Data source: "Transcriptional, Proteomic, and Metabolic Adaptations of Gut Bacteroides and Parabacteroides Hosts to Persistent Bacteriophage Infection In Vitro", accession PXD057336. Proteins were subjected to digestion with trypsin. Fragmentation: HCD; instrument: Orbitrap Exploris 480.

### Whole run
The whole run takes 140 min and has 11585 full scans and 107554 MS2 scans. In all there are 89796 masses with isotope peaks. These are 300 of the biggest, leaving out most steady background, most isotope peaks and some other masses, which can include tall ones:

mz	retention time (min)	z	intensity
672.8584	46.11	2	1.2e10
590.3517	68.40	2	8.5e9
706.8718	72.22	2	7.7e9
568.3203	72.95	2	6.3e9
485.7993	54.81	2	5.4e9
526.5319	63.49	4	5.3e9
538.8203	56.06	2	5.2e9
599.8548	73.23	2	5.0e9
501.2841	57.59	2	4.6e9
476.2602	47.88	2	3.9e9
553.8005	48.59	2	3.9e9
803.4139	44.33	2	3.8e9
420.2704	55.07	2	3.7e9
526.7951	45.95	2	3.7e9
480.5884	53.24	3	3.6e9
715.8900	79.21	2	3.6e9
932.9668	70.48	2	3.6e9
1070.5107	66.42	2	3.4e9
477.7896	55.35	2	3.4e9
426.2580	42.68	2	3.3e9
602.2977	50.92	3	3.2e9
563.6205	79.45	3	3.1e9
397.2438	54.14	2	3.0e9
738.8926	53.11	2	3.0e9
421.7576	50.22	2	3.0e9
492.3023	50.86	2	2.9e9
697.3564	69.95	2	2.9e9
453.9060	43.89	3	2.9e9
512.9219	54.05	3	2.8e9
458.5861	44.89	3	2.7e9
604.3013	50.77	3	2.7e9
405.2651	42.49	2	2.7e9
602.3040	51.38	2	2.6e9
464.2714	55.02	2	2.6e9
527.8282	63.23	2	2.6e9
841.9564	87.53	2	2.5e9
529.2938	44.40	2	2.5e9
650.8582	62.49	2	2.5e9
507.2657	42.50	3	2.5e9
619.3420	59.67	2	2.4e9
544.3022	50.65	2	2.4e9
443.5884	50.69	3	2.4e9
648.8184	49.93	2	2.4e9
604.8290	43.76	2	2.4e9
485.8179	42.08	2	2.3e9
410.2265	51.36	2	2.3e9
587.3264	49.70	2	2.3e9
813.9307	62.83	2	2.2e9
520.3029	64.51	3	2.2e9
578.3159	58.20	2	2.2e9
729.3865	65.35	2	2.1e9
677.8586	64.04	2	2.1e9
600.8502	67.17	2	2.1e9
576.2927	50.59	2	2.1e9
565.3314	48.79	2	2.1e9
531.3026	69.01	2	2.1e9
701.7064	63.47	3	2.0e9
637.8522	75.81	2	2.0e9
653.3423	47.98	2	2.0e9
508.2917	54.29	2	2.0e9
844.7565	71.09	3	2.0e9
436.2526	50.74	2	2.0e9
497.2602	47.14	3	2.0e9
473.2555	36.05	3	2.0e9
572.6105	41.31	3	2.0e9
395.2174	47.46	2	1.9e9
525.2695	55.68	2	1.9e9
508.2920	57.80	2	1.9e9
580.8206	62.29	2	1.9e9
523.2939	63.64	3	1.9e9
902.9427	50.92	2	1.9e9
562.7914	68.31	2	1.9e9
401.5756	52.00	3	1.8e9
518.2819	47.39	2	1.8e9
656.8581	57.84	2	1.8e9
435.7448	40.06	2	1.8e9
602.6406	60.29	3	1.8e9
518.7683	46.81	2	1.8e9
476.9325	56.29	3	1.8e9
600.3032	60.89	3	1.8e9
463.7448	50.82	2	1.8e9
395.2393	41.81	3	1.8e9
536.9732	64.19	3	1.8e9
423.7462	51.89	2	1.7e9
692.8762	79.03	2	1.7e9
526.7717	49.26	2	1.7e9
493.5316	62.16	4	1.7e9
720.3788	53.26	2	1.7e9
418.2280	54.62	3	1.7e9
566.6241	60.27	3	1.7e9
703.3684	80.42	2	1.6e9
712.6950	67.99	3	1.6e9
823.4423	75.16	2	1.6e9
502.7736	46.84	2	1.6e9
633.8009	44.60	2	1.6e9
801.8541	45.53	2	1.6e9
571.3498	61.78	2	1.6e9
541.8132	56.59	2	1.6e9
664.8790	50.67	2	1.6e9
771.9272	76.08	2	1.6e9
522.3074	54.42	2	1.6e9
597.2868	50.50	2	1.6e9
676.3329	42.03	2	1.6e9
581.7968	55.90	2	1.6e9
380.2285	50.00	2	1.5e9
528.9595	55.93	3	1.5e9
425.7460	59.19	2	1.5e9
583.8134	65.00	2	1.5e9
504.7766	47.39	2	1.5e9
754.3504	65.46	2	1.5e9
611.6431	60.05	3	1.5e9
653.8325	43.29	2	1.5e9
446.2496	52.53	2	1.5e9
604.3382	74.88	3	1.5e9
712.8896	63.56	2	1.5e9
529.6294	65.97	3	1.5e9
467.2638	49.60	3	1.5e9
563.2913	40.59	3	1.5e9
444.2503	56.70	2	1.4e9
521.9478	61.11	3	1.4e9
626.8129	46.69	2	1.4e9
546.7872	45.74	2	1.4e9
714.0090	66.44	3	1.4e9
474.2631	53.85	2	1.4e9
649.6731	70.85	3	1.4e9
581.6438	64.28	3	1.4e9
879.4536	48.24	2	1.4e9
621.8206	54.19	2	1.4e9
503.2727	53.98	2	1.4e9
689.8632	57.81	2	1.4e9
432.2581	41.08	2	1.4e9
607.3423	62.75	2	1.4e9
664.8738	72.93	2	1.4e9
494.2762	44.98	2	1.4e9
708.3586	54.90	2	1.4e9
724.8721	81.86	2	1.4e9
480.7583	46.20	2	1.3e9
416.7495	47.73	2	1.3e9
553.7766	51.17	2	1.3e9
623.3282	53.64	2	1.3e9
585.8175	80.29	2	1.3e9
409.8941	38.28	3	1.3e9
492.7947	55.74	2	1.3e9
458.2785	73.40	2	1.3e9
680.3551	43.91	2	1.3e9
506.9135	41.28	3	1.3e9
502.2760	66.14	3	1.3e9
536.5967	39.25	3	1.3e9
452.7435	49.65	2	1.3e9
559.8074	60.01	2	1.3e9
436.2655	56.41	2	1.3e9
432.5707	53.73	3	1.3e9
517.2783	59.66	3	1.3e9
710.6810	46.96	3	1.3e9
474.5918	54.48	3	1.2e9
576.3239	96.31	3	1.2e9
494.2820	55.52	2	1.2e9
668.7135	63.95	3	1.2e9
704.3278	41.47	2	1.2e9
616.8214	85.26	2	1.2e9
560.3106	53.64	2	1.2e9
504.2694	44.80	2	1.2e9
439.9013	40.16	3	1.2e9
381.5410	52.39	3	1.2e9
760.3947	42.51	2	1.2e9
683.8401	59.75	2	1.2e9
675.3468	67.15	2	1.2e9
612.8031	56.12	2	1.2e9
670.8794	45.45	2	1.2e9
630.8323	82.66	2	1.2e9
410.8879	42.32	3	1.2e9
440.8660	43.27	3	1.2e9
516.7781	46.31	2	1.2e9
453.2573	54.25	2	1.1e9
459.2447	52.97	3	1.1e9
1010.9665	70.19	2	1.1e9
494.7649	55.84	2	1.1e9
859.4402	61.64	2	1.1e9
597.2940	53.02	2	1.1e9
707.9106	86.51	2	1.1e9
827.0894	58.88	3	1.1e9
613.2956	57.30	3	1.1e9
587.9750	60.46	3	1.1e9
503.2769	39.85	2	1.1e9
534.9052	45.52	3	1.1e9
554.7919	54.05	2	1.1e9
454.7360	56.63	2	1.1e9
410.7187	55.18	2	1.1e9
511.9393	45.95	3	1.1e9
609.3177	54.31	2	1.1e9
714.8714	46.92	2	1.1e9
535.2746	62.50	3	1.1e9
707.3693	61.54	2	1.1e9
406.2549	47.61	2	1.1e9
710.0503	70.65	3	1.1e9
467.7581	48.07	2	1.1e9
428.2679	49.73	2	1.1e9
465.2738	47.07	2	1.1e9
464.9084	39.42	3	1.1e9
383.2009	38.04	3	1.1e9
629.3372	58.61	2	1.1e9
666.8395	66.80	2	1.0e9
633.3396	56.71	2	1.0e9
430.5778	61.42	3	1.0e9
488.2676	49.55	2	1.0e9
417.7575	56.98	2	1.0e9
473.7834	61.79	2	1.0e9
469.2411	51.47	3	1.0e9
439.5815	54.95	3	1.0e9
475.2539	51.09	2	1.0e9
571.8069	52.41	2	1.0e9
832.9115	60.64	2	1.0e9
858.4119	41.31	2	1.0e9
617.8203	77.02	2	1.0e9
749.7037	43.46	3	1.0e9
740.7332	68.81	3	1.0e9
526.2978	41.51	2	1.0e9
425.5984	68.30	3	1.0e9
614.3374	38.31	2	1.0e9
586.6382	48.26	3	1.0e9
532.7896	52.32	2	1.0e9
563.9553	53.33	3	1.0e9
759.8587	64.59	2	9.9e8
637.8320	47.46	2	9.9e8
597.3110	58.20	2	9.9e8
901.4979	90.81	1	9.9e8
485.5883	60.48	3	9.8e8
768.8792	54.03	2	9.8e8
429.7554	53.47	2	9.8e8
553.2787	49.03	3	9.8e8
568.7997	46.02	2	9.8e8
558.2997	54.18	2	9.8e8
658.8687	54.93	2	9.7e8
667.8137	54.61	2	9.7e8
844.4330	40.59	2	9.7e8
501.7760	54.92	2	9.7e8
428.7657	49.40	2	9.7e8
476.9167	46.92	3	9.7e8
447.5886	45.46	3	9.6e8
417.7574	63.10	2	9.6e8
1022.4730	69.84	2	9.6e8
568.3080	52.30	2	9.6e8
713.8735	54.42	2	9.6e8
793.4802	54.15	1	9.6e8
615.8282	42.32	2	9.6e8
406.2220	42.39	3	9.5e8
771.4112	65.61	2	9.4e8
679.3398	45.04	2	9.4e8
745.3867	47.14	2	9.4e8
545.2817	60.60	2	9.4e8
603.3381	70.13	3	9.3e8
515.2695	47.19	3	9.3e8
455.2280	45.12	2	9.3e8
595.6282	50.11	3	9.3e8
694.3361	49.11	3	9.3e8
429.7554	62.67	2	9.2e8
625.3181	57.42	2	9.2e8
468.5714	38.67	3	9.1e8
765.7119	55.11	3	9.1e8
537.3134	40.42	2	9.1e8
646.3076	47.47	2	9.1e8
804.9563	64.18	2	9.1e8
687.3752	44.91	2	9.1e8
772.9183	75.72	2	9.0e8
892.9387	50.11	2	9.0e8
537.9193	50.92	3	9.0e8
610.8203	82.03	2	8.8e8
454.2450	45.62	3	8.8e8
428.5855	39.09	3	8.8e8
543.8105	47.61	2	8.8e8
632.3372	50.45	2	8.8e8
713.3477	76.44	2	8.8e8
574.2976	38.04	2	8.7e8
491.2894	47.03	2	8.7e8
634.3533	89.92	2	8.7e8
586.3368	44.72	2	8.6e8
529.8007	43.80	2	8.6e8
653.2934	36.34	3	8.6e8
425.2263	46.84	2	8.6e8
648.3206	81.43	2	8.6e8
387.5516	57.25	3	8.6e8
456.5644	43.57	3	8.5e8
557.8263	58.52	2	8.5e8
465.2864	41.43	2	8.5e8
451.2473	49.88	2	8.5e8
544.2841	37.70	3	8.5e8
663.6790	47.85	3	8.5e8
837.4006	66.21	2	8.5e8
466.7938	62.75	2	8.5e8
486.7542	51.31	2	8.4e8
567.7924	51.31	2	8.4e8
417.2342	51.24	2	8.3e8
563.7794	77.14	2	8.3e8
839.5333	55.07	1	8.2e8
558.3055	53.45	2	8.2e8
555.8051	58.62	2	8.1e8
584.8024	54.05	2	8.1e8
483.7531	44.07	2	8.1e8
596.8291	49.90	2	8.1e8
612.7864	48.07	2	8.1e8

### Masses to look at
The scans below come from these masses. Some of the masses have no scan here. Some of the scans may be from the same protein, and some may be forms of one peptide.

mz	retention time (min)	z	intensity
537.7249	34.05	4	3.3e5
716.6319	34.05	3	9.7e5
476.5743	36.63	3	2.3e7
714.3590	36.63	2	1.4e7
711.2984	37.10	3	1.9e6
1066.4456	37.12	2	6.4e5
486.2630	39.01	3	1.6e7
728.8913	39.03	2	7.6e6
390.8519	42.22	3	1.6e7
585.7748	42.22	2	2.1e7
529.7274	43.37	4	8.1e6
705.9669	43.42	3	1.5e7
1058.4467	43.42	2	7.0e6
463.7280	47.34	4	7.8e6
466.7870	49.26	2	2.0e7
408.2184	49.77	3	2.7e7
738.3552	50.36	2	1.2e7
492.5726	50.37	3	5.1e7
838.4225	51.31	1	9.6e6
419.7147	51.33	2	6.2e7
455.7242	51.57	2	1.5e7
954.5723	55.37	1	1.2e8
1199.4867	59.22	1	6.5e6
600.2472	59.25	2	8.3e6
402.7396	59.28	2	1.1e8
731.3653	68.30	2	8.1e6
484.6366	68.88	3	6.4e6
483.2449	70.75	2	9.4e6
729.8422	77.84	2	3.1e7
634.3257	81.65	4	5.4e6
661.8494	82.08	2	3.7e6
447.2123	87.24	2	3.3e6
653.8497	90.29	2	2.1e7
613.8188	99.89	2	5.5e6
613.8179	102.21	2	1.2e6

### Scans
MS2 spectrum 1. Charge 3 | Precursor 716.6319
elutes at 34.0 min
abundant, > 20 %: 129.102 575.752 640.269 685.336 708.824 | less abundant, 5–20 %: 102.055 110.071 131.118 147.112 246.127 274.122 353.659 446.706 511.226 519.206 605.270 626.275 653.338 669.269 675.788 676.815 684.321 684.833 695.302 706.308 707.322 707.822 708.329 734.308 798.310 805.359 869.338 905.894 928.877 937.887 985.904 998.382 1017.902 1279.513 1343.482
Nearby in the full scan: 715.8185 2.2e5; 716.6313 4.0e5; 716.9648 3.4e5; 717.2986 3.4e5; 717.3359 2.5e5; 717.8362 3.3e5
Fragment ions: 102.06 (imm(E)), 110.07 (imm(H)), 129.10 (y1-H2O), 147.11 (y1), 246.13 (a2), 274.12 (b2), 353.66 (b6++), 446.71 (b8++), 511.23 (b9++), 575.75 (b10++), 605.27 (y5-CH4SO), 640.27 (b11++), 669.27 (y5), 675.79 (b12++), 706.31 (b6), 734.31 (y6-CH4SO), 798.31 (y6), 869.34 (y7), 928.88 (y16-H2O++), 937.89 (y16++), 985.90 (y17-CH4SO++), 998.38 (y8), 1017.90 (y17++), 1279.51 (b11), 1343.48 (y11)
Best hit: LC(+57.02)ASHHVSEEEAENM(+15.99)M(+15.99)NK - 0.99

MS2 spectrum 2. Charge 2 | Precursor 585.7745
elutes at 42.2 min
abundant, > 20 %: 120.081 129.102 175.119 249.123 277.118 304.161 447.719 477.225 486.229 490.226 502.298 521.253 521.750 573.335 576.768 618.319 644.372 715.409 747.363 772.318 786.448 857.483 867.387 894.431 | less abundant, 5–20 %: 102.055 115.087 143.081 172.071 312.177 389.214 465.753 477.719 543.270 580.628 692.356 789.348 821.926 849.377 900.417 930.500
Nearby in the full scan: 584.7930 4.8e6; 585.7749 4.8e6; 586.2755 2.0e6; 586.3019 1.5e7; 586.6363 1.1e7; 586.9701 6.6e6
Fragment ions: 102.06 (a1), 120.08 (imm(F)), 175.12 (y1), 249.12 (a2), 277.12 (b2), 304.16 (y2), 447.72 (y7++), 490.23 (y4), 521.25 (y8++), 576.77 (precursor-H2O++), 618.32 (y5), 747.36 (y6), 849.38 (b7-H2O), 867.39 (b7), 894.43 (y7)
Best hit: EFFEKADER - 0.99
Probable co-eluting peptide: NGAEREDKAAAAALVDR (3+, m/z 586.30): 172.07 (b2), 389.21 (y3), 502.30 (y4), 573.34 (y5), 644.37 (y6), 715.41 (y7), 772.32 (b7), 786.45 (y8), 857.48 (y9), 900.42 (b8)

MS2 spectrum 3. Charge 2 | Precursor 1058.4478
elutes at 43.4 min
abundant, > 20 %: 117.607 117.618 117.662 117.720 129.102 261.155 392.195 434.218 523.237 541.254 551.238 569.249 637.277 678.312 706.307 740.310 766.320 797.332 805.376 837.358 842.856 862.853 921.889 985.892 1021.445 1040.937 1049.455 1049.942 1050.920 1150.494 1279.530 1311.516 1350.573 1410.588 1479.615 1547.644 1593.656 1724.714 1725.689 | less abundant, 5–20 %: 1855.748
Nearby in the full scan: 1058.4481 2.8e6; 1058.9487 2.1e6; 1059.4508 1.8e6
Compared with scan 1, this peptide measures about 31.99 Da lighter. The peaks in common include scan 1's b6 and b11. Shifted by that mass, divided by the ion's charge: scan 1's y5 to 637.28, y6 to 766.32, y7 to 837.36, y11 to 1311.52, y16++ to 921.89.
Fragment ions: 129.10 (y1-H2O), 261.16 (y2), 392.20 (y3), 523.24 (y4), 541.25 (a5), 551.24 (b5-H2O), 569.25 (b5), 637.28 (y5), 678.31 (a6), 706.31 (b6), 740.31 (b13++), 766.32 (y6), 797.33 (b14++), 805.38 (b7), 837.36 (y7), 842.86 (y14++), 862.85 (b15++), 921.89 (y16++), 1021.45 (b9), 1049.94 (precursor-NH3++), 1150.49 (b10), 1279.53 (b11), 1311.52 (y11), 1350.57 (b12), 1410.59 (y12), 1479.62 (b13), 1547.64 (y13), 1593.66 (b14), 1855.75 (b16)
Best hit: LC(+57.02)ASHHVSEEEAENMMNK - 0.99

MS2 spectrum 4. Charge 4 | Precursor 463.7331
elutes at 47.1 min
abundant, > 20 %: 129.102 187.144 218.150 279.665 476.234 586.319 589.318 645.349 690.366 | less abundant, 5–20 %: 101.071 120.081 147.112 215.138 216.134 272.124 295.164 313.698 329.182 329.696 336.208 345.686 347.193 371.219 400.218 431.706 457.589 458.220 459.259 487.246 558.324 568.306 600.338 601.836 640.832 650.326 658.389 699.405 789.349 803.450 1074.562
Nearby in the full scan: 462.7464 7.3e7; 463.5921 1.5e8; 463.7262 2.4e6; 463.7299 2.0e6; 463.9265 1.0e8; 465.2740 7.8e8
Fragment ions: none
Best hit: no confident match

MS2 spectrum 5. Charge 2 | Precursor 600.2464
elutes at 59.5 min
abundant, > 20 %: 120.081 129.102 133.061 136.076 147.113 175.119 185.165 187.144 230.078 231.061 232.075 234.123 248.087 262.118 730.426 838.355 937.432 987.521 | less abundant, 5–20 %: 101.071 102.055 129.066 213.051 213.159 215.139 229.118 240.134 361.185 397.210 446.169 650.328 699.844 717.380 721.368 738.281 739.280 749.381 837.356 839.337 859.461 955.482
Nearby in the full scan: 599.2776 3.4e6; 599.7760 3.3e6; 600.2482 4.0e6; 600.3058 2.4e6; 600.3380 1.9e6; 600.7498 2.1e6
Fragment ions: 102.06 (imm(E)), 133.06 (y1), 136.08 (imm(Y)), 230.08 (y2-H2O), 231.06 (y2-NH3), 232.08 (b2), 248.09 (y2), 446.17 (b4), 738.28 (b6)
Best hit: AC(+57.02)VDYETIDN - 0.99

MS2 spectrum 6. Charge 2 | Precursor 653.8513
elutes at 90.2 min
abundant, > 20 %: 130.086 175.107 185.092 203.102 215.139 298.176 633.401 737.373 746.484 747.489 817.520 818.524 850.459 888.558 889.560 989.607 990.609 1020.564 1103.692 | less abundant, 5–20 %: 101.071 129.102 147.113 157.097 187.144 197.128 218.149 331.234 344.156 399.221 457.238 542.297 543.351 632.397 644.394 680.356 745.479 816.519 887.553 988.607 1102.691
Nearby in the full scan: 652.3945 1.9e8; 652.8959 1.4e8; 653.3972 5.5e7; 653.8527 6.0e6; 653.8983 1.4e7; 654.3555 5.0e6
Fragment ions: 101.07 (imm(Q)), 344.16 (b4), 457.24 (b5), 680.36 (y6), 737.37 (y7), 850.46 (y8), 1020.56 (y10)
Best hit: ASQGIIGGLFGMR - 0.90
Probable co-eluting peptide: TTLTAAITTVLAK (2+, m/z 652.39): 147.11 (y1), 203.10 (b2), 218.15 (y2), 331.23 (y3), 632.40 (y6), 745.48 (y7), 816.52 (y8), 887.55 (y9), 988.61 (y10)

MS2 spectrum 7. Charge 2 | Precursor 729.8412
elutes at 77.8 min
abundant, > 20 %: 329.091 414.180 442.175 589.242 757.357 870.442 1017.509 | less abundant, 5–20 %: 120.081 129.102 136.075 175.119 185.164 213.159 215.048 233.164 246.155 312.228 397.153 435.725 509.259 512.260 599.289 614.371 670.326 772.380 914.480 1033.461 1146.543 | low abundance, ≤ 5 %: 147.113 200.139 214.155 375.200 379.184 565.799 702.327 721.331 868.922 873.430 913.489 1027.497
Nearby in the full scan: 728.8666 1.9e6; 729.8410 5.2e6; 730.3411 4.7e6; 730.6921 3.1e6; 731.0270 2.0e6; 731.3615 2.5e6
Fragment ions: 120.08 (imm(F)), 175.12 (y1), 215.05 (b2), 246.16 (y2), 329.09 (b3), 375.20 (y3), 379.18 (y7++), 414.18 (a4), 435.73 (y8++), 442.18 (b4), 509.26 (y9++), 512.26 (y4), 565.80 (y10++), 589.24 (b5), 599.29 (y5), 670.33 (y6), 702.33 (b6), 721.33 (precursor-NH3++), 757.36 (y7), 870.44 (y8), 1017.51 (y9)
Best hit: C(+39.99)ANIFISASHEAR - 0.75; alternatively none of these - 0.25

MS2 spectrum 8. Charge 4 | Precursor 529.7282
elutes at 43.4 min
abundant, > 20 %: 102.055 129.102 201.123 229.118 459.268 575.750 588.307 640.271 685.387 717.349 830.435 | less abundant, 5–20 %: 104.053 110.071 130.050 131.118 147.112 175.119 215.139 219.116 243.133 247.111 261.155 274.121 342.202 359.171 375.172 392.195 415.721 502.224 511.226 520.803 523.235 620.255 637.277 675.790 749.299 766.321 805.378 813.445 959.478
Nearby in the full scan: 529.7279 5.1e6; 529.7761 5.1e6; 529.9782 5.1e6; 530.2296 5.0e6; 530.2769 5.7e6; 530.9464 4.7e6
The same neutral mass as scan 3, at another charge and at about the same time. Recurring here: that scan's b7, y2, y3, y4, y5 and y6.
Fragment ions: 102.06 (imm(E)), 104.05 (imm(M)), 110.07 (imm(H)), 129.10 (y1-H2O), 147.11 (y1), 261.16 (y2), 274.12 (b2), 375.17 (y3-NH3), 392.20 (y3), 502.22 (b9-H2O++), 511.23 (b9++), 523.24 (y4), 575.75 (b10++), 620.26 (y5-NH3), 637.28 (y5), 640.27 (b11++), 675.79 (b12++), 749.30 (y6-NH3), 766.32 (y6), 805.38 (b7)
Best hit: LC(+57.02)ASHHVSEEEAENMMNK - 0.99
Probable co-eluting peptide: VEIEEGVQR (2+, m/z 529.78): 175.12 (y1), 229.12 (b2), 342.20 (b3), 459.27 (y4), 588.31 (y5), 717.35 (y6), 830.44 (y7), 959.48 (y8)

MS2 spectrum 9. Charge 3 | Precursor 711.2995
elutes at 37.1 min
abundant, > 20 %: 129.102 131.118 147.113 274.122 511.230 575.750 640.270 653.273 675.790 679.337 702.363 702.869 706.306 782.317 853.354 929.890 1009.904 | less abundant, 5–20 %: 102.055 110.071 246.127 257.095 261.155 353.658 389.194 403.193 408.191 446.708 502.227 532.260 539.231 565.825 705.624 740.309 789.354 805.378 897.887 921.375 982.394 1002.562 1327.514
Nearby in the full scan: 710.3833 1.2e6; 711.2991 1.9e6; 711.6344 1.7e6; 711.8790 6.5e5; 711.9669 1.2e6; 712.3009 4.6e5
Relative to scan 1, this peptide measures about 16.00 Da lighter. Shared peaks include that scan's b6, b6++, b8++, b9++, b10++, b11++, b12++ and y1. Moved by the same mass: scan 1's y5 to 653.27, y6 to 782.32, y7 to 853.35, y8 to 982.39, y11 to 1327.51.
Fragment ions: 102.06 (imm(E)), 110.07 (imm(H)), 129.10 (y1-H2O), 147.11 (y1), 246.13 (a2), 261.16 (y2), 274.12 (b2), 353.66 (b6++), 403.19 (b7++), 408.19 (y3), 446.71 (b8++), 502.23 (b9-H2O++), 511.23 (b9++), 539.23 (y4), 575.75 (b10++), 640.27 (b11++), 653.27 (y5), 675.79 (b12++), 705.62 (precursor-NH3+++), 706.31 (b6), 740.31 (b13++), 782.32 (y6), 789.35 (y7-CH4SO), 805.38 (b7), 853.35 (y7), 897.89 (y16-CH4SO++), 921.38 (y16-NH3++), 929.89 (y16++), 982.39 (y8), 1009.90 (y17++), 1327.51 (y11)
Best hit: LC(+57.02)ASHHVSEEEAENMM(+15.99)NK - 0.90; alternatively LC(+57.02)ASHHVSEEEAENM(+15.99)MNK - 0.05
The site of the modification is ambiguous.

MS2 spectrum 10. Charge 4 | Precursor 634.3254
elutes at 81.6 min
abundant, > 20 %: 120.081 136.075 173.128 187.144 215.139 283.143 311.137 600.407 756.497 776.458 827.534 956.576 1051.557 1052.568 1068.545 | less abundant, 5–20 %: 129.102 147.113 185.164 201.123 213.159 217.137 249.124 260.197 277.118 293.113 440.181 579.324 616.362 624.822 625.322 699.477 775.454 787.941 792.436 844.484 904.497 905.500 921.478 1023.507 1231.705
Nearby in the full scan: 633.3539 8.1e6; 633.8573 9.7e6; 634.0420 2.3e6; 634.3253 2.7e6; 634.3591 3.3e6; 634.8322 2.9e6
Fragment ions: none
Best hit: no peptide assigned
A peptide near this m/z would explain some peaks: FYEAGVGAIVLK (2+, m/z 633.86): 147.11 (y1), 260.20 (y2), 311.14 (b2), 440.18 (b3), 600.41 (y6), 699.48 (y7), 756.50 (y8), 827.53 (y9), 956.58 (y10)

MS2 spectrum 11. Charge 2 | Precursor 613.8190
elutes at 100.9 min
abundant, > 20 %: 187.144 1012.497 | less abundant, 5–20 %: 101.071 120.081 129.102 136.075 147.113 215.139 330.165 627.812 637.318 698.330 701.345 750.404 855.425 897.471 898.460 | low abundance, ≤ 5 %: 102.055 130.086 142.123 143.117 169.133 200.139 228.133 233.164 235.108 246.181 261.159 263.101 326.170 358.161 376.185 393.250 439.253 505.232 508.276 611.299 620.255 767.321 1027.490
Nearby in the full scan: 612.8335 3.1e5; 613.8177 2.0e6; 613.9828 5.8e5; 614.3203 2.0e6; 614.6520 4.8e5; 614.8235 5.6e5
Fragment ions: 102.06 (imm(E)), 120.08 (imm(F)), 129.10 (y1-H2O), 130.09 (y1-NH3), 147.11 (y1), 187.14 (a2), 215.14 (b2), 233.16 (int FI-CO), 235.11 (int DF-CO), 246.18 (y2), 261.16 (int FI), 263.10 (int DF), 330.17 (b3), 358.16 (int IED), 376.19 (int IDF), 393.25 (y3), 505.23 (int DFIE), 508.28 (y4), 637.32 (y5), 701.35 (b6-H2O), 750.40 (y6), 897.47 (y7), 1012.50 (y8)
Best hit: TIDFIEDFVK - 0.99

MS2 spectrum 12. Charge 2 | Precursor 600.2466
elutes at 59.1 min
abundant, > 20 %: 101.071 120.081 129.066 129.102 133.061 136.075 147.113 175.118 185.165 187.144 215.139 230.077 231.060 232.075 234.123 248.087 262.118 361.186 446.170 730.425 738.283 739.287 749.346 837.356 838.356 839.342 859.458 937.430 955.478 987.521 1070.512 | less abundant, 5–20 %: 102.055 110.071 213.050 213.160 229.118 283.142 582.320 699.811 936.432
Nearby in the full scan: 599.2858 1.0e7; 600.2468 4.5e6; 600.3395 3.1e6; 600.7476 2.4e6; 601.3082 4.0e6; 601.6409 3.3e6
The same precursor as scan 5 and at about the same time. The peaks in common include that scan's b2, b4, b6, y1 and y2.
Fragment ions: 102.06 (imm(E)), 133.06 (y1), 136.08 (imm(Y)), 230.08 (y2-H2O), 231.06 (y2-NH3), 232.08 (b2), 248.09 (y2), 446.17 (b4), 738.28 (b6)
Best hit: AC(+57.02)VDYETIDN - 0.99

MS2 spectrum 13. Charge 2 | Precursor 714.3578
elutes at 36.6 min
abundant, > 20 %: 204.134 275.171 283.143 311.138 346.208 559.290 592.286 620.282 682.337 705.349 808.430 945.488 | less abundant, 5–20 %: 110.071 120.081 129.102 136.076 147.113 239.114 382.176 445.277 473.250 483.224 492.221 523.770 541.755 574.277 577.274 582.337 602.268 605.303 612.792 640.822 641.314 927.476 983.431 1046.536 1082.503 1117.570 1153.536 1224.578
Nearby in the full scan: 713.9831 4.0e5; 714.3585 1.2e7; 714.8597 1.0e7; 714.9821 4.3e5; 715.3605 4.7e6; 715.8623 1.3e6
Fragment ions: 110.07 (imm(H)), 120.08 (imm(F)), 129.10 (y1-H2O), 136.08 (imm(Y)), 147.11 (y1), 204.13 (y2), 239.11 (int TH), 275.17 (y3), 283.14 (a2), 311.14 (b2), 346.21 (y4), 382.18 (b3), 445.28 (y5), 473.25 (y9++), 483.22 (b4), 492.22 (b8++), 523.77 (y10++), 541.76 (b9++), 559.29 (y11++), 577.27 (b10++), 582.34 (y6), 592.29 (a5), 602.27 (b5-H2O), 605.30 (int PEHVAA), 612.79 (b11++), 620.28 (b5), 640.82 (y12++), 705.35 (precursor-H2O++), 808.43 (y8), 927.48 (y9-H2O), 945.49 (y9), 983.43 (b8), 1046.54 (y10), 1082.50 (b9), 1117.57 (y11), 1153.54 (b10), 1224.58 (b11)
Best hit: FYATHPEHVAAGK - 0.99

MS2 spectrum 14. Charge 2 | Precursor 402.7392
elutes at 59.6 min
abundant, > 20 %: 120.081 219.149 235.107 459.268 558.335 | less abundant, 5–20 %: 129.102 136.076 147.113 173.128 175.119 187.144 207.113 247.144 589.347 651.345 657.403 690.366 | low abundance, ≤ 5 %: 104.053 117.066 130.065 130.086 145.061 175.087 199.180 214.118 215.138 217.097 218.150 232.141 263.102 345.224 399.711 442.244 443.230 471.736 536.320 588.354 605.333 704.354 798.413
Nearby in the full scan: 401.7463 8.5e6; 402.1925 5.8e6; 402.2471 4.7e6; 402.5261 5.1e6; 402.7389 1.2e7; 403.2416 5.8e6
Fragment ions: 120.08 (imm(F)), 175.12 (y1), 214.12 (int VN), 219.15 (a2), 232.14 (y2), 247.14 (b2), 345.22 (y3), 442.24 (b4-H2O), 443.23 (b4-NH3), 459.27 (y4), 558.34 (y5), 657.40 (y6)
Best hit: FVVNIGR - 0.99

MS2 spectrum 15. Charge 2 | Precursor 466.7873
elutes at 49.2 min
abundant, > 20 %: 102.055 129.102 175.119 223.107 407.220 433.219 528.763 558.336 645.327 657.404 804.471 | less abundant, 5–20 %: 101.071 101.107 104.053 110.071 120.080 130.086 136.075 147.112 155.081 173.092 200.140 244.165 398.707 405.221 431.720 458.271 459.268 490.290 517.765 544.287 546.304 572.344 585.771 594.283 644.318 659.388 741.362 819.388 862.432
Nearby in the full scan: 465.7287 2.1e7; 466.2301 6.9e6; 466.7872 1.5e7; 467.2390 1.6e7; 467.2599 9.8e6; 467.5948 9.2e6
Compared with scan 14, this peptide measures about 128.10 Da heavier. The peaks in common include scan 14's y1, y4, y5 and y6.
Fragment ions: 101.11 (a1), 120.08 (imm(F)), 175.12 (y1), 458.27 (precursor-NH3++), 459.27 (y4), 558.34 (y5), 657.40 (y6), 804.47 (y7)
Best hit: KFVVNIGR - 0.99

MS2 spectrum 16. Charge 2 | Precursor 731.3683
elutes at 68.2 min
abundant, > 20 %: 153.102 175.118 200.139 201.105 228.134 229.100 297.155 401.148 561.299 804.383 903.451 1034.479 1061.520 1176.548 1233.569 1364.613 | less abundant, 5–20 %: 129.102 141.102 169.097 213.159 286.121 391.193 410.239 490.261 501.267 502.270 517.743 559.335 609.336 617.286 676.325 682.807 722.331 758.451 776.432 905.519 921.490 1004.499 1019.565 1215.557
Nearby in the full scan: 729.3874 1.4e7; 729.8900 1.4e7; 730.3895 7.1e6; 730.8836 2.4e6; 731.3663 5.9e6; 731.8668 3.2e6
Fragment ions: 129.10 (y1-H2O), 200.14 (a2), 228.13 (b2), 297.16 (b3-H2O), 410.24 (b4-H2O), 517.74 (y9++), 609.34 (b6-NH3), 1034.48 (y9)
Best hit: NLSIPTVNEEMSK - 0.60; alternatively none of these - 0.40

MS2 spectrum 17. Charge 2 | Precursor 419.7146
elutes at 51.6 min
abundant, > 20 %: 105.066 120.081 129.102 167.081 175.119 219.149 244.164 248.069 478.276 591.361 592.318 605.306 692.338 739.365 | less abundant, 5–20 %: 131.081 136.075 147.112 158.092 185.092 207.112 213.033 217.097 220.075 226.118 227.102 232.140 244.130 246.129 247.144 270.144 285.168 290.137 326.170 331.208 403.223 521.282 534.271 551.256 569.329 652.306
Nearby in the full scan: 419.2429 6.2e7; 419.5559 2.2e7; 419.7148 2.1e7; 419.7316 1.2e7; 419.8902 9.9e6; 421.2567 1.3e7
Fragment ions: 120.08 (imm(F)), 158.09 (y1-NH3), 175.12 (y1), 220.08 (a2), 232.14 (y2), 248.07 (b2), 331.21 (y3), 478.28 (y4), 591.36 (y5)
Best hit: SC(+57.02)LFVGR - 0.99

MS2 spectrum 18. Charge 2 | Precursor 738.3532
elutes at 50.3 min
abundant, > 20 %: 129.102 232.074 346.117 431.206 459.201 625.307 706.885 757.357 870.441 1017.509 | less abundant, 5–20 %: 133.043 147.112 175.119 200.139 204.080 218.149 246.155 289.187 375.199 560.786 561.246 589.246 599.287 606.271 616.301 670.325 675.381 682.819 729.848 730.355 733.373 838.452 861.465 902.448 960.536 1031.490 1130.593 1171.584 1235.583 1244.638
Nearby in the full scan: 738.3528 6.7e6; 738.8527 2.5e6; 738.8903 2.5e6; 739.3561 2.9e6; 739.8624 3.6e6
Fragment ions: 133.04 (a1), 175.12 (y1), 204.08 (a2), 232.07 (b2), 246.16 (y2), 346.12 (b3), 375.20 (y3), 431.21 (a4), 459.20 (b4), 589.25 (b5-NH3), 599.29 (y5), 606.27 (b5), 670.33 (y6), 729.85 (precursor-NH3++), 730.36 (precursor-NH3++ isotope), 757.36 (y7), 870.44 (y8), 1017.51 (y9), 1130.59 (y10), 1244.64 (y11)
Best hit: C(+57.02)ANIFISASHEAR - 0.99

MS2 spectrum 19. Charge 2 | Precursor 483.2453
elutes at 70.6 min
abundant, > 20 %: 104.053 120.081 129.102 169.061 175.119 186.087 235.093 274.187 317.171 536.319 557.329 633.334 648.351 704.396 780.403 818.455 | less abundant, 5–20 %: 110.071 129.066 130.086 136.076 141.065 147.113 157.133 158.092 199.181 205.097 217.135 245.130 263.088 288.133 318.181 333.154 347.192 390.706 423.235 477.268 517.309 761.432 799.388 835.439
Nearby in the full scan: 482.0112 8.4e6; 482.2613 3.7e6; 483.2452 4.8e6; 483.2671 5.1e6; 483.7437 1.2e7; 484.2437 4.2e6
Fragment ions: 120.08 (imm(F)), 158.09 (a2), 169.06 (b2-NH3), 175.12 (y1), 186.09 (b2), 217.14 (int FP-CO), 245.13 (int FP), 274.19 (y2), 317.17 (y5++), 333.15 (b3), 390.71 (y6++), 633.33 (y5), 780.40 (y6)
Best hit: GQFPFDVR - 0.45; alternatively none of these - 0.55
Probable co-eluting peptide: FGLMQITR (2+, m/z 483.27): 205.10 (b2), 318.18 (b3), 517.31 (y4), 648.35 (y5), 761.43 (y6), 818.46 (y7)

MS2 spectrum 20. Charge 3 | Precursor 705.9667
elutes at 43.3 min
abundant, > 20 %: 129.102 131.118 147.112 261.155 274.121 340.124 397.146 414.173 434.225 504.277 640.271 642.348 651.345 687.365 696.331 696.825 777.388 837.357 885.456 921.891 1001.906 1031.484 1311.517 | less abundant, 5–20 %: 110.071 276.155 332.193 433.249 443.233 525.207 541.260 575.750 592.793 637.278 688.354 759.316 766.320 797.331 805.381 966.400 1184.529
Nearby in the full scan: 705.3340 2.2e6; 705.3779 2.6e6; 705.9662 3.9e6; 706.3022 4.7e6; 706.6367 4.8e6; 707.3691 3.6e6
The same neutral mass as scan 3, at another charge and at about the same time. The peaks in common include that scan's b7, b14++, y2, y5, y6, y7, y11 and y16++.
Fragment ions: 110.07 (imm(H)), 129.10 (y1-H2O), 147.11 (y1), 261.16 (y2), 274.12 (b2), 575.75 (b10++), 637.28 (y5), 640.27 (b11++), 766.32 (y6), 797.33 (b14++), 805.38 (b7), 837.36 (y7), 921.89 (y16++), 966.40 (y8), 1001.91 (y17++), 1311.52 (y11)
Best hit: LC(+57.02)ASHHVSEEEAENMMNK - 0.99

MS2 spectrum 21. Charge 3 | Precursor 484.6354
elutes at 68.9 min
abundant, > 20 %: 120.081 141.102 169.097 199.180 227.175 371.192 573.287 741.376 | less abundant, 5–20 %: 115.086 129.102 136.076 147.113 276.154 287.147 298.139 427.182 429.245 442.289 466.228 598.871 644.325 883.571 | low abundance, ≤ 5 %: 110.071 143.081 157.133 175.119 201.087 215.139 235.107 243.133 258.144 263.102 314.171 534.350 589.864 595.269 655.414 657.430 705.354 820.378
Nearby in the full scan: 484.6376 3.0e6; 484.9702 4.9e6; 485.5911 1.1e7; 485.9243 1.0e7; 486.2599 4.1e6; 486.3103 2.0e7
Fragment ions: 115.09 (a2), 143.08 (b2), 175.12 (y1), 442.29 (y8++), 534.35 (y10++), 589.86 (y11-H2O++), 598.87 (y11++), 655.41 (y12++), 883.57 (y8)
Best hit: AAIEALPAKISVIR - 0.90

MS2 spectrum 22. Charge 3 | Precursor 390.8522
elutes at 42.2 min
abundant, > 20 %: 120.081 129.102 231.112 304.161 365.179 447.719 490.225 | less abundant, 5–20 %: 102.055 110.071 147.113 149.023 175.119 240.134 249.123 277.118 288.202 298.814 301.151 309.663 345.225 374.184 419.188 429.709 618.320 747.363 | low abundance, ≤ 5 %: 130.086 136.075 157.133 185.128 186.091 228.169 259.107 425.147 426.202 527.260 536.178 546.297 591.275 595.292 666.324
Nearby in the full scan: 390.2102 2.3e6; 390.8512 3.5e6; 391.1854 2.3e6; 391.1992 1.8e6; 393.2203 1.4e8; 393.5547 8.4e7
Same neutral mass as scan 2, in a different charge state and at about the same time. Recurring here: scan 2's b2, y1, y2, y4, y5, y6 and y7++.
Fragment ions: 102.06 (a1), 120.08 (imm(F)), 175.12 (y1), 249.12 (a2), 259.11 (b2-H2O), 277.12 (b2), 298.81 (y7+++), 301.15 (y5-NH3++), 304.16 (y2), 309.66 (y5++), 365.18 (y6-H2O++), 374.18 (y6++), 419.19 (y3), 447.72 (y7++), 490.23 (y4), 618.32 (y5), 747.36 (y6)
Best hit: EFFEKADER - 0.99

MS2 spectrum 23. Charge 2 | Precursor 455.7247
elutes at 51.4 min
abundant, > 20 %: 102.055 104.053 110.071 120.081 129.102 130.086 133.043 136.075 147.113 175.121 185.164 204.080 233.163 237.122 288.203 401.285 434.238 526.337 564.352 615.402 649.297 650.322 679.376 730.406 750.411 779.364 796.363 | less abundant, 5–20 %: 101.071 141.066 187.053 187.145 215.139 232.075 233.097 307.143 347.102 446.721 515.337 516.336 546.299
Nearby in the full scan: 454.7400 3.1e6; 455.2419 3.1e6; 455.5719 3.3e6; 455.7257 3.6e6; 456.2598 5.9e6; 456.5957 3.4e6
Fragment ions: 133.04 (a1), 136.08 (imm(Y)), 175.12 (y1), 204.08 (a2), 232.08 (b2), 288.20 (y2), 347.10 (b3), 401.29 (y3), 446.72 (precursor-H2O++), 564.35 (y4), 679.38 (y5), 750.41 (y6)
Best hit: C(+57.02)ADYILR - 0.99

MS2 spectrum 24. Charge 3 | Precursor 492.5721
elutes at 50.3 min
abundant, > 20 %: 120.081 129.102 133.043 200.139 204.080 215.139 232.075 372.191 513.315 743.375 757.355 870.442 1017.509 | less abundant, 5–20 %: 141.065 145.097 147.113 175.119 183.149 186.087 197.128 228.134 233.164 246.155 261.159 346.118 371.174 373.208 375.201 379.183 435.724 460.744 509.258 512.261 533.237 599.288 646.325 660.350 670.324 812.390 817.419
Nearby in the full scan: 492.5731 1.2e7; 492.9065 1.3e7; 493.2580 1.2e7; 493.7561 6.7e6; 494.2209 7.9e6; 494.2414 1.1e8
The same neutral mass as scan 18, at another charge and at about the same time. Recurring here: that scan's y1, y2, y3, y5, y6, y7, y8 and y9.
Fragment ions: 120.08 (imm(F)), 133.04 (a1), 175.12 (y1), 186.09 (int AN), 200.14 (int NI-CO), 204.08 (a2), 228.13 (int NI), 232.08 (b2), 233.16 (int IF-CO), 246.16 (y2), 261.16 (int IF), 346.12 (b3), 375.20 (y3), 379.18 (y7++), 435.72 (y8++), 509.26 (y9++), 512.26 (y4), 599.29 (y5), 670.32 (y6), 757.36 (y7), 870.44 (y8), 1017.51 (y9)
Best hit: C(+57.02)ANIFISASHEAR - 0.99
Probable co-eluting peptide: EIPIC(+57.02)PEK (2+, m/z 493.25): 147.11 (y1), 373.21 (y3), 533.24 (y4), 646.33 (y5), 743.38 (y6)

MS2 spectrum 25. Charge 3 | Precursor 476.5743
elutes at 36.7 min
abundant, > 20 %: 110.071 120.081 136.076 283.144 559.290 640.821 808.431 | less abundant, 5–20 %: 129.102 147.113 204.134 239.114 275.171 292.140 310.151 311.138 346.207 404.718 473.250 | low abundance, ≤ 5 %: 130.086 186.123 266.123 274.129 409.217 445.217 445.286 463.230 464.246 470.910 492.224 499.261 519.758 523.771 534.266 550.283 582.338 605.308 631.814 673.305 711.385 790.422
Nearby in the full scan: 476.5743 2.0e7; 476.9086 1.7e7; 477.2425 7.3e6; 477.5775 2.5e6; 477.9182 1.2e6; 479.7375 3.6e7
The same neutral mass as scan 13, at another charge and at about the same time. Recurring here: scan 13's y3, y4, y6, y8, y9++, y10++, y11++ and y12++.
Fragment ions: 110.07 (imm(H)), 120.08 (imm(F)), 129.10 (y1-H2O), 130.09 (y1-NH3), 136.08 (imm(Y)), 147.11 (y1), 186.12 (y2-H2O), 204.13 (y2), 239.11 (int TH), 275.17 (y3), 283.14 (a2), 292.14 (int ATH-H2O), 310.15 (int ATH), 311.14 (b2), 346.21 (y4), 404.72 (y8++), 463.23 (int PEHV), 464.25 (y9-H2O++), 473.25 (y9++), 492.22 (b8++), 523.77 (y10++), 534.27 (int PEHVA), 550.28 (y11-H2O++), 559.29 (y11++), 582.34 (y6), 605.31 (int PEHVAA), 631.81 (y12-H2O++), 640.82 (y12++), 711.39 (y7), 790.42 (y8-H2O), 808.43 (y8)
Best hit: FYATHPEHVAAGK - 0.99

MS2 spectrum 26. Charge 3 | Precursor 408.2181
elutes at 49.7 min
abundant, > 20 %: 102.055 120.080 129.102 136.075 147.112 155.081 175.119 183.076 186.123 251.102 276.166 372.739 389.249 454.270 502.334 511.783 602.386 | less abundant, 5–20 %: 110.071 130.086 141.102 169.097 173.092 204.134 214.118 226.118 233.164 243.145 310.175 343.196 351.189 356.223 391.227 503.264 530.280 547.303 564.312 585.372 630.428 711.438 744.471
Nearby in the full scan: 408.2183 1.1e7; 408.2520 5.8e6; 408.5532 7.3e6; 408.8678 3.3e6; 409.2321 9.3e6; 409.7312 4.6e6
Fragment ions: none
Best hit: not identified

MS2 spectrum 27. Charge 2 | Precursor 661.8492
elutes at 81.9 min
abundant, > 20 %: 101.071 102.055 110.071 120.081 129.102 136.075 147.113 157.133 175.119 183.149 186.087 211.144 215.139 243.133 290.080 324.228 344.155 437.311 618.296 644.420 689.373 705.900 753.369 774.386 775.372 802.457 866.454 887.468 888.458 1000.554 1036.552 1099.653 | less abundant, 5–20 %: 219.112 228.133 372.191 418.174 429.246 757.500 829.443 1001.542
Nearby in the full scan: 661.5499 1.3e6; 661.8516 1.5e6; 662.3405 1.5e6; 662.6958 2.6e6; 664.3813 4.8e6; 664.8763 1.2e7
Compared with scan 6, the neutral mass is about 16.00 Da heavier. Shared peaks include scan 6's b4. Moved by the same mass: scan 6's y7 to 753.37, y8 to 866.45, y10 to 1036.55.
Fragment ions: 101.07 (imm(Q)), 120.08 (imm(F)), 175.12 (y1), 228.13 (int IGG), 344.16 (b4), 689.37 (y7-CH4SO), 753.37 (y7), 802.46 (y8-CH4SO), 866.45 (y8), 1001.54 (b11), 1036.55 (y10)
Best hit: ASQGIIGGLFGM(+15.99)R - 0.99

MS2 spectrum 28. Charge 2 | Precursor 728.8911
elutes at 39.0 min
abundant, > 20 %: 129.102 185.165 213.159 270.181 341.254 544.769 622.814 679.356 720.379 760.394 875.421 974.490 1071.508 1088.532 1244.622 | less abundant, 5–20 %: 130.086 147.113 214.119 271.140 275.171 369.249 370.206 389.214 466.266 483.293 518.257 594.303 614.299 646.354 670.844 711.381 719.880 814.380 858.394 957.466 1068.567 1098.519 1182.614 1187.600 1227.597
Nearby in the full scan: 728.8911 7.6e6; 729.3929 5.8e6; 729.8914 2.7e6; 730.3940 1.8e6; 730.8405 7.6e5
Fragment ions: 129.10 (y1-H2O), 130.09 (y1-NH3), 147.11 (y1), 185.17 (a2), 213.16 (b2), 214.12 (int VN), 270.18 (b3), 271.14 (int GVN), 275.17 (y2), 341.25 (a4), 369.25 (b4), 370.21 (int GVNV), 389.21 (y3), 466.27 (b5-NH3), 483.29 (b5), 518.26 (y4), 544.77 (y9++), 594.30 (y10++), 614.30 (y11-NH3++), 622.81 (y11++), 646.35 (y5), 670.84 (y12-NH3++), 679.36 (y12++), 719.88 (precursor-H2O++), 720.38 (precursor-NH3++), 760.39 (y6), 858.39 (y7-NH3), 875.42 (y7), 957.47 (y8-NH3), 974.49 (y8), 1068.57 (b10), 1071.51 (y9-NH3), 1088.53 (y9), 1182.61 (b11), 1187.60 (y10), 1227.60 (y11-NH3), 1244.62 (y11)
Best hit: VIGVNVDNKENQK - 0.99

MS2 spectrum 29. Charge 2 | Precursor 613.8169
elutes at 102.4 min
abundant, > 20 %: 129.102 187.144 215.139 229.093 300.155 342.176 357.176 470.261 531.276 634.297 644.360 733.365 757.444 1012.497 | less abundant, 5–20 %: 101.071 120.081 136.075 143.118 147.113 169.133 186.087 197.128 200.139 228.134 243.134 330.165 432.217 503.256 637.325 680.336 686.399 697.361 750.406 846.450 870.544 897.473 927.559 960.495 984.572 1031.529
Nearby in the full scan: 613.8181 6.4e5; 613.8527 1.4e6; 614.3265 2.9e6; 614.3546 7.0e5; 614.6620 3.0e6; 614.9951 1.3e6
Same precursor as scan 11, but 2 min later. The peaks in common include that scan's b2, b3, y1, y5, y6, y7 and y8.
Fragment ions: 120.08 (imm(F)), 129.10 (y1-H2O), 147.11 (y1), 187.14 (a2), 197.13 (b2-H2O), 215.14 (b2), 330.17 (b3), 637.33 (y5), 750.41 (y6), 897.47 (y7), 1012.50 (y8)
Best hit: TIDFIEDFVK - 0.95
Probable co-eluting peptide: NNLLGNALANIVMANGNK (3+, m/z 614.33): 229.09 (b2), 342.18 (b3), 432.22 (y4), 503.26 (y5), 634.30 (y6), 697.36 (b7), 733.37 (y7), 846.45 (y8), 960.50 (y9), 1031.53 (y10)

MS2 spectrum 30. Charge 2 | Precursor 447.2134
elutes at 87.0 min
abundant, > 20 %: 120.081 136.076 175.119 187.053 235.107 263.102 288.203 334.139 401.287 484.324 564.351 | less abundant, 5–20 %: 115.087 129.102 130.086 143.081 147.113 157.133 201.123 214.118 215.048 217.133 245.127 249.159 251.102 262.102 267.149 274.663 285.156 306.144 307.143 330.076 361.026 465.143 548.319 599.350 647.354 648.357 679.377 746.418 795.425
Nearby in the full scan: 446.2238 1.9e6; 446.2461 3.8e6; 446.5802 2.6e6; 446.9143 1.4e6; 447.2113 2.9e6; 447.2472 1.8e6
Relative to scan 23, this peptide measures about 17.02 Da lighter. Recurring here: scan 23's y1, y2, y3, y4 and y5. Shifted by that mass: that scan's b2 to 215.05, b3 to 330.08.
Fragment ions: 136.08 (imm(Y)), 175.12 (y1), 187.05 (a2), 215.05 (b2), 288.20 (y2), 330.08 (b3), 401.29 (y3), 564.35 (y4), 679.38 (y5)
Best hit: C(+39.99)ADYILR - 0.75; alternatively none of these - 0.25

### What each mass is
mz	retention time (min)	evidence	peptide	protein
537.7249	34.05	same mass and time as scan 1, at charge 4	LC(+57.02)ASHHVSEEEAENM(+15.99)M(+15.99)NK	Cytidylate kinase-like family protein (A0A3E4KYQ0)
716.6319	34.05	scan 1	LC(+57.02)ASHHVSEEEAENM(+15.99)M(+15.99)NK	Cytidylate kinase-like family protein (A0A3E4KYQ0)
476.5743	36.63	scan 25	FYATHPEHVAAGK	Stress responsive A/B Barrel Domain protein (A0A6N2T3X7)
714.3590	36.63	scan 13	FYATHPEHVAAGK	Stress responsive A/B Barrel Domain protein (A0A6N2T3X7)
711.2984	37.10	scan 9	LC(+57.02)ASHHVSEEEAENMM(+15.99)NK (site uncertain)	Cytidylate kinase-like family protein (A0A3E4KYQ0)
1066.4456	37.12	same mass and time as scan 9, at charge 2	LC(+57.02)ASHHVSEEEAENMM(+15.99)NK (site uncertain)	Cytidylate kinase-like family protein (A0A3E4KYQ0)
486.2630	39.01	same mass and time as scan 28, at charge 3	VIGVNVDNKENQK	Metallophosphatase (A0A3E4KTQ8)
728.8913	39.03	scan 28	VIGVNVDNKENQK	Metallophosphatase (A0A3E4KTQ8)
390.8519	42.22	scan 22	EFFEKADER	Cytidylate kinase-like family protein (A0A3E4KYQ0)
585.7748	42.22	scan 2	EFFEKADER	Cytidylate kinase-like family protein (A0A3E4KYQ0)
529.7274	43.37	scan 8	LC(+57.02)ASHHVSEEEAENMMNK	Cytidylate kinase-like family protein (A0A3E4KYQ0)
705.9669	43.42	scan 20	LC(+57.02)ASHHVSEEEAENMMNK	Cytidylate kinase-like family protein (A0A3E4KYQ0)
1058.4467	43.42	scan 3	LC(+57.02)ASHHVSEEEAENMMNK	Cytidylate kinase-like family protein (A0A3E4KYQ0)
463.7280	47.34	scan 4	not assigned	-
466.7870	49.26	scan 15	KFVVNIGR	Cytidylate kinase-like family protein (A0A3E4KYQ0)
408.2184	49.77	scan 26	not assigned	-
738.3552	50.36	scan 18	C(+57.02)ANIFISASHEAR	Cytidylate kinase-like family protein (A0A3E4KYQ0)
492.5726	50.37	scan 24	C(+57.02)ANIFISASHEAR	Cytidylate kinase-like family protein (A0A3E4KYQ0)
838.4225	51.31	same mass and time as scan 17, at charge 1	SC(+57.02)LFVGR	Cytidylate kinase-like family protein (A0A3E4KYQ0)
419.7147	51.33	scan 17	SC(+57.02)LFVGR	Cytidylate kinase-like family protein (A0A3E4KYQ0)
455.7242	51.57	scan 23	C(+57.02)ADYILR	Cytidylate kinase-like family protein (A0A3E4KYQ0)
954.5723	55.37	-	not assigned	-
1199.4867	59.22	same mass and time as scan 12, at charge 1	AC(+57.02)VDYETIDN	Stress responsive A/B Barrel Domain protein (A0A6N2T3X7)
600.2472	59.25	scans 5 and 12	AC(+57.02)VDYETIDN	Stress responsive A/B Barrel Domain protein (A0A6N2T3X7)
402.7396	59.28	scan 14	FVVNIGR	Cytidylate kinase-like family protein (A0A3E4KYQ0)
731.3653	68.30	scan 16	NLSIPTVNEEMSK (uncertain)	Metallophosphatase (A0A3E4KTQ8), if the peptide is right
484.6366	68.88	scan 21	AAIEALPAKISVIR	Stress responsive A/B Barrel Domain protein (A0A6N2T3X7)
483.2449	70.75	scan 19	GQFPFDVR (only a guess)	Metallophosphatase (A0A3E4KTQ8), if the peptide is right
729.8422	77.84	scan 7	C(+39.99)ANIFISASHEAR (uncertain)	Cytidylate kinase-like family protein (A0A3E4KYQ0), if the peptide is right
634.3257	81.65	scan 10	not assigned	-
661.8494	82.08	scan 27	ASQGIIGGLFGM(+15.99)R	Cytidylate kinase-like family protein (A0A3E4KYQ0)
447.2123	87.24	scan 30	C(+39.99)ADYILR (uncertain)	Cytidylate kinase-like family protein (A0A3E4KYQ0), if the peptide is right
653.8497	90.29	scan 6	ASQGIIGGLFGMR	Cytidylate kinase-like family protein (A0A3E4KYQ0)
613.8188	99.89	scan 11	TIDFIEDFVK	Cytidylate kinase-like family protein (A0A3E4KYQ0)
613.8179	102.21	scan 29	TIDFIEDFVK	Cytidylate kinase-like family protein (A0A3E4KYQ0)

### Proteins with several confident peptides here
- Scans 1, 2, 3, 6, 8, 9, 11, 14, 15, 17, 18, 20, 22, 23, 24, 27 and 29: 9 peptides of Cytidylate kinase-like family protein (DWX27_18845, A0A3E4KYQ0, Bacteroides intestinalis). These scans cover residues 4-11, 50-71, 107-120, 125-137, 141-158 and 195-204 of its 208 residues. Scans 7 and 30 may belong here too.
- Scans 5, 12, 13, 21 and 25: 3 peptides of Stress responsive A/B Barrel Domain protein (BILFYP9_01359, A0A6N2T3X7, Bacteroides intestinalis). These scans cover residues 28-41, 71-83 and 93-102 of its 102 residues.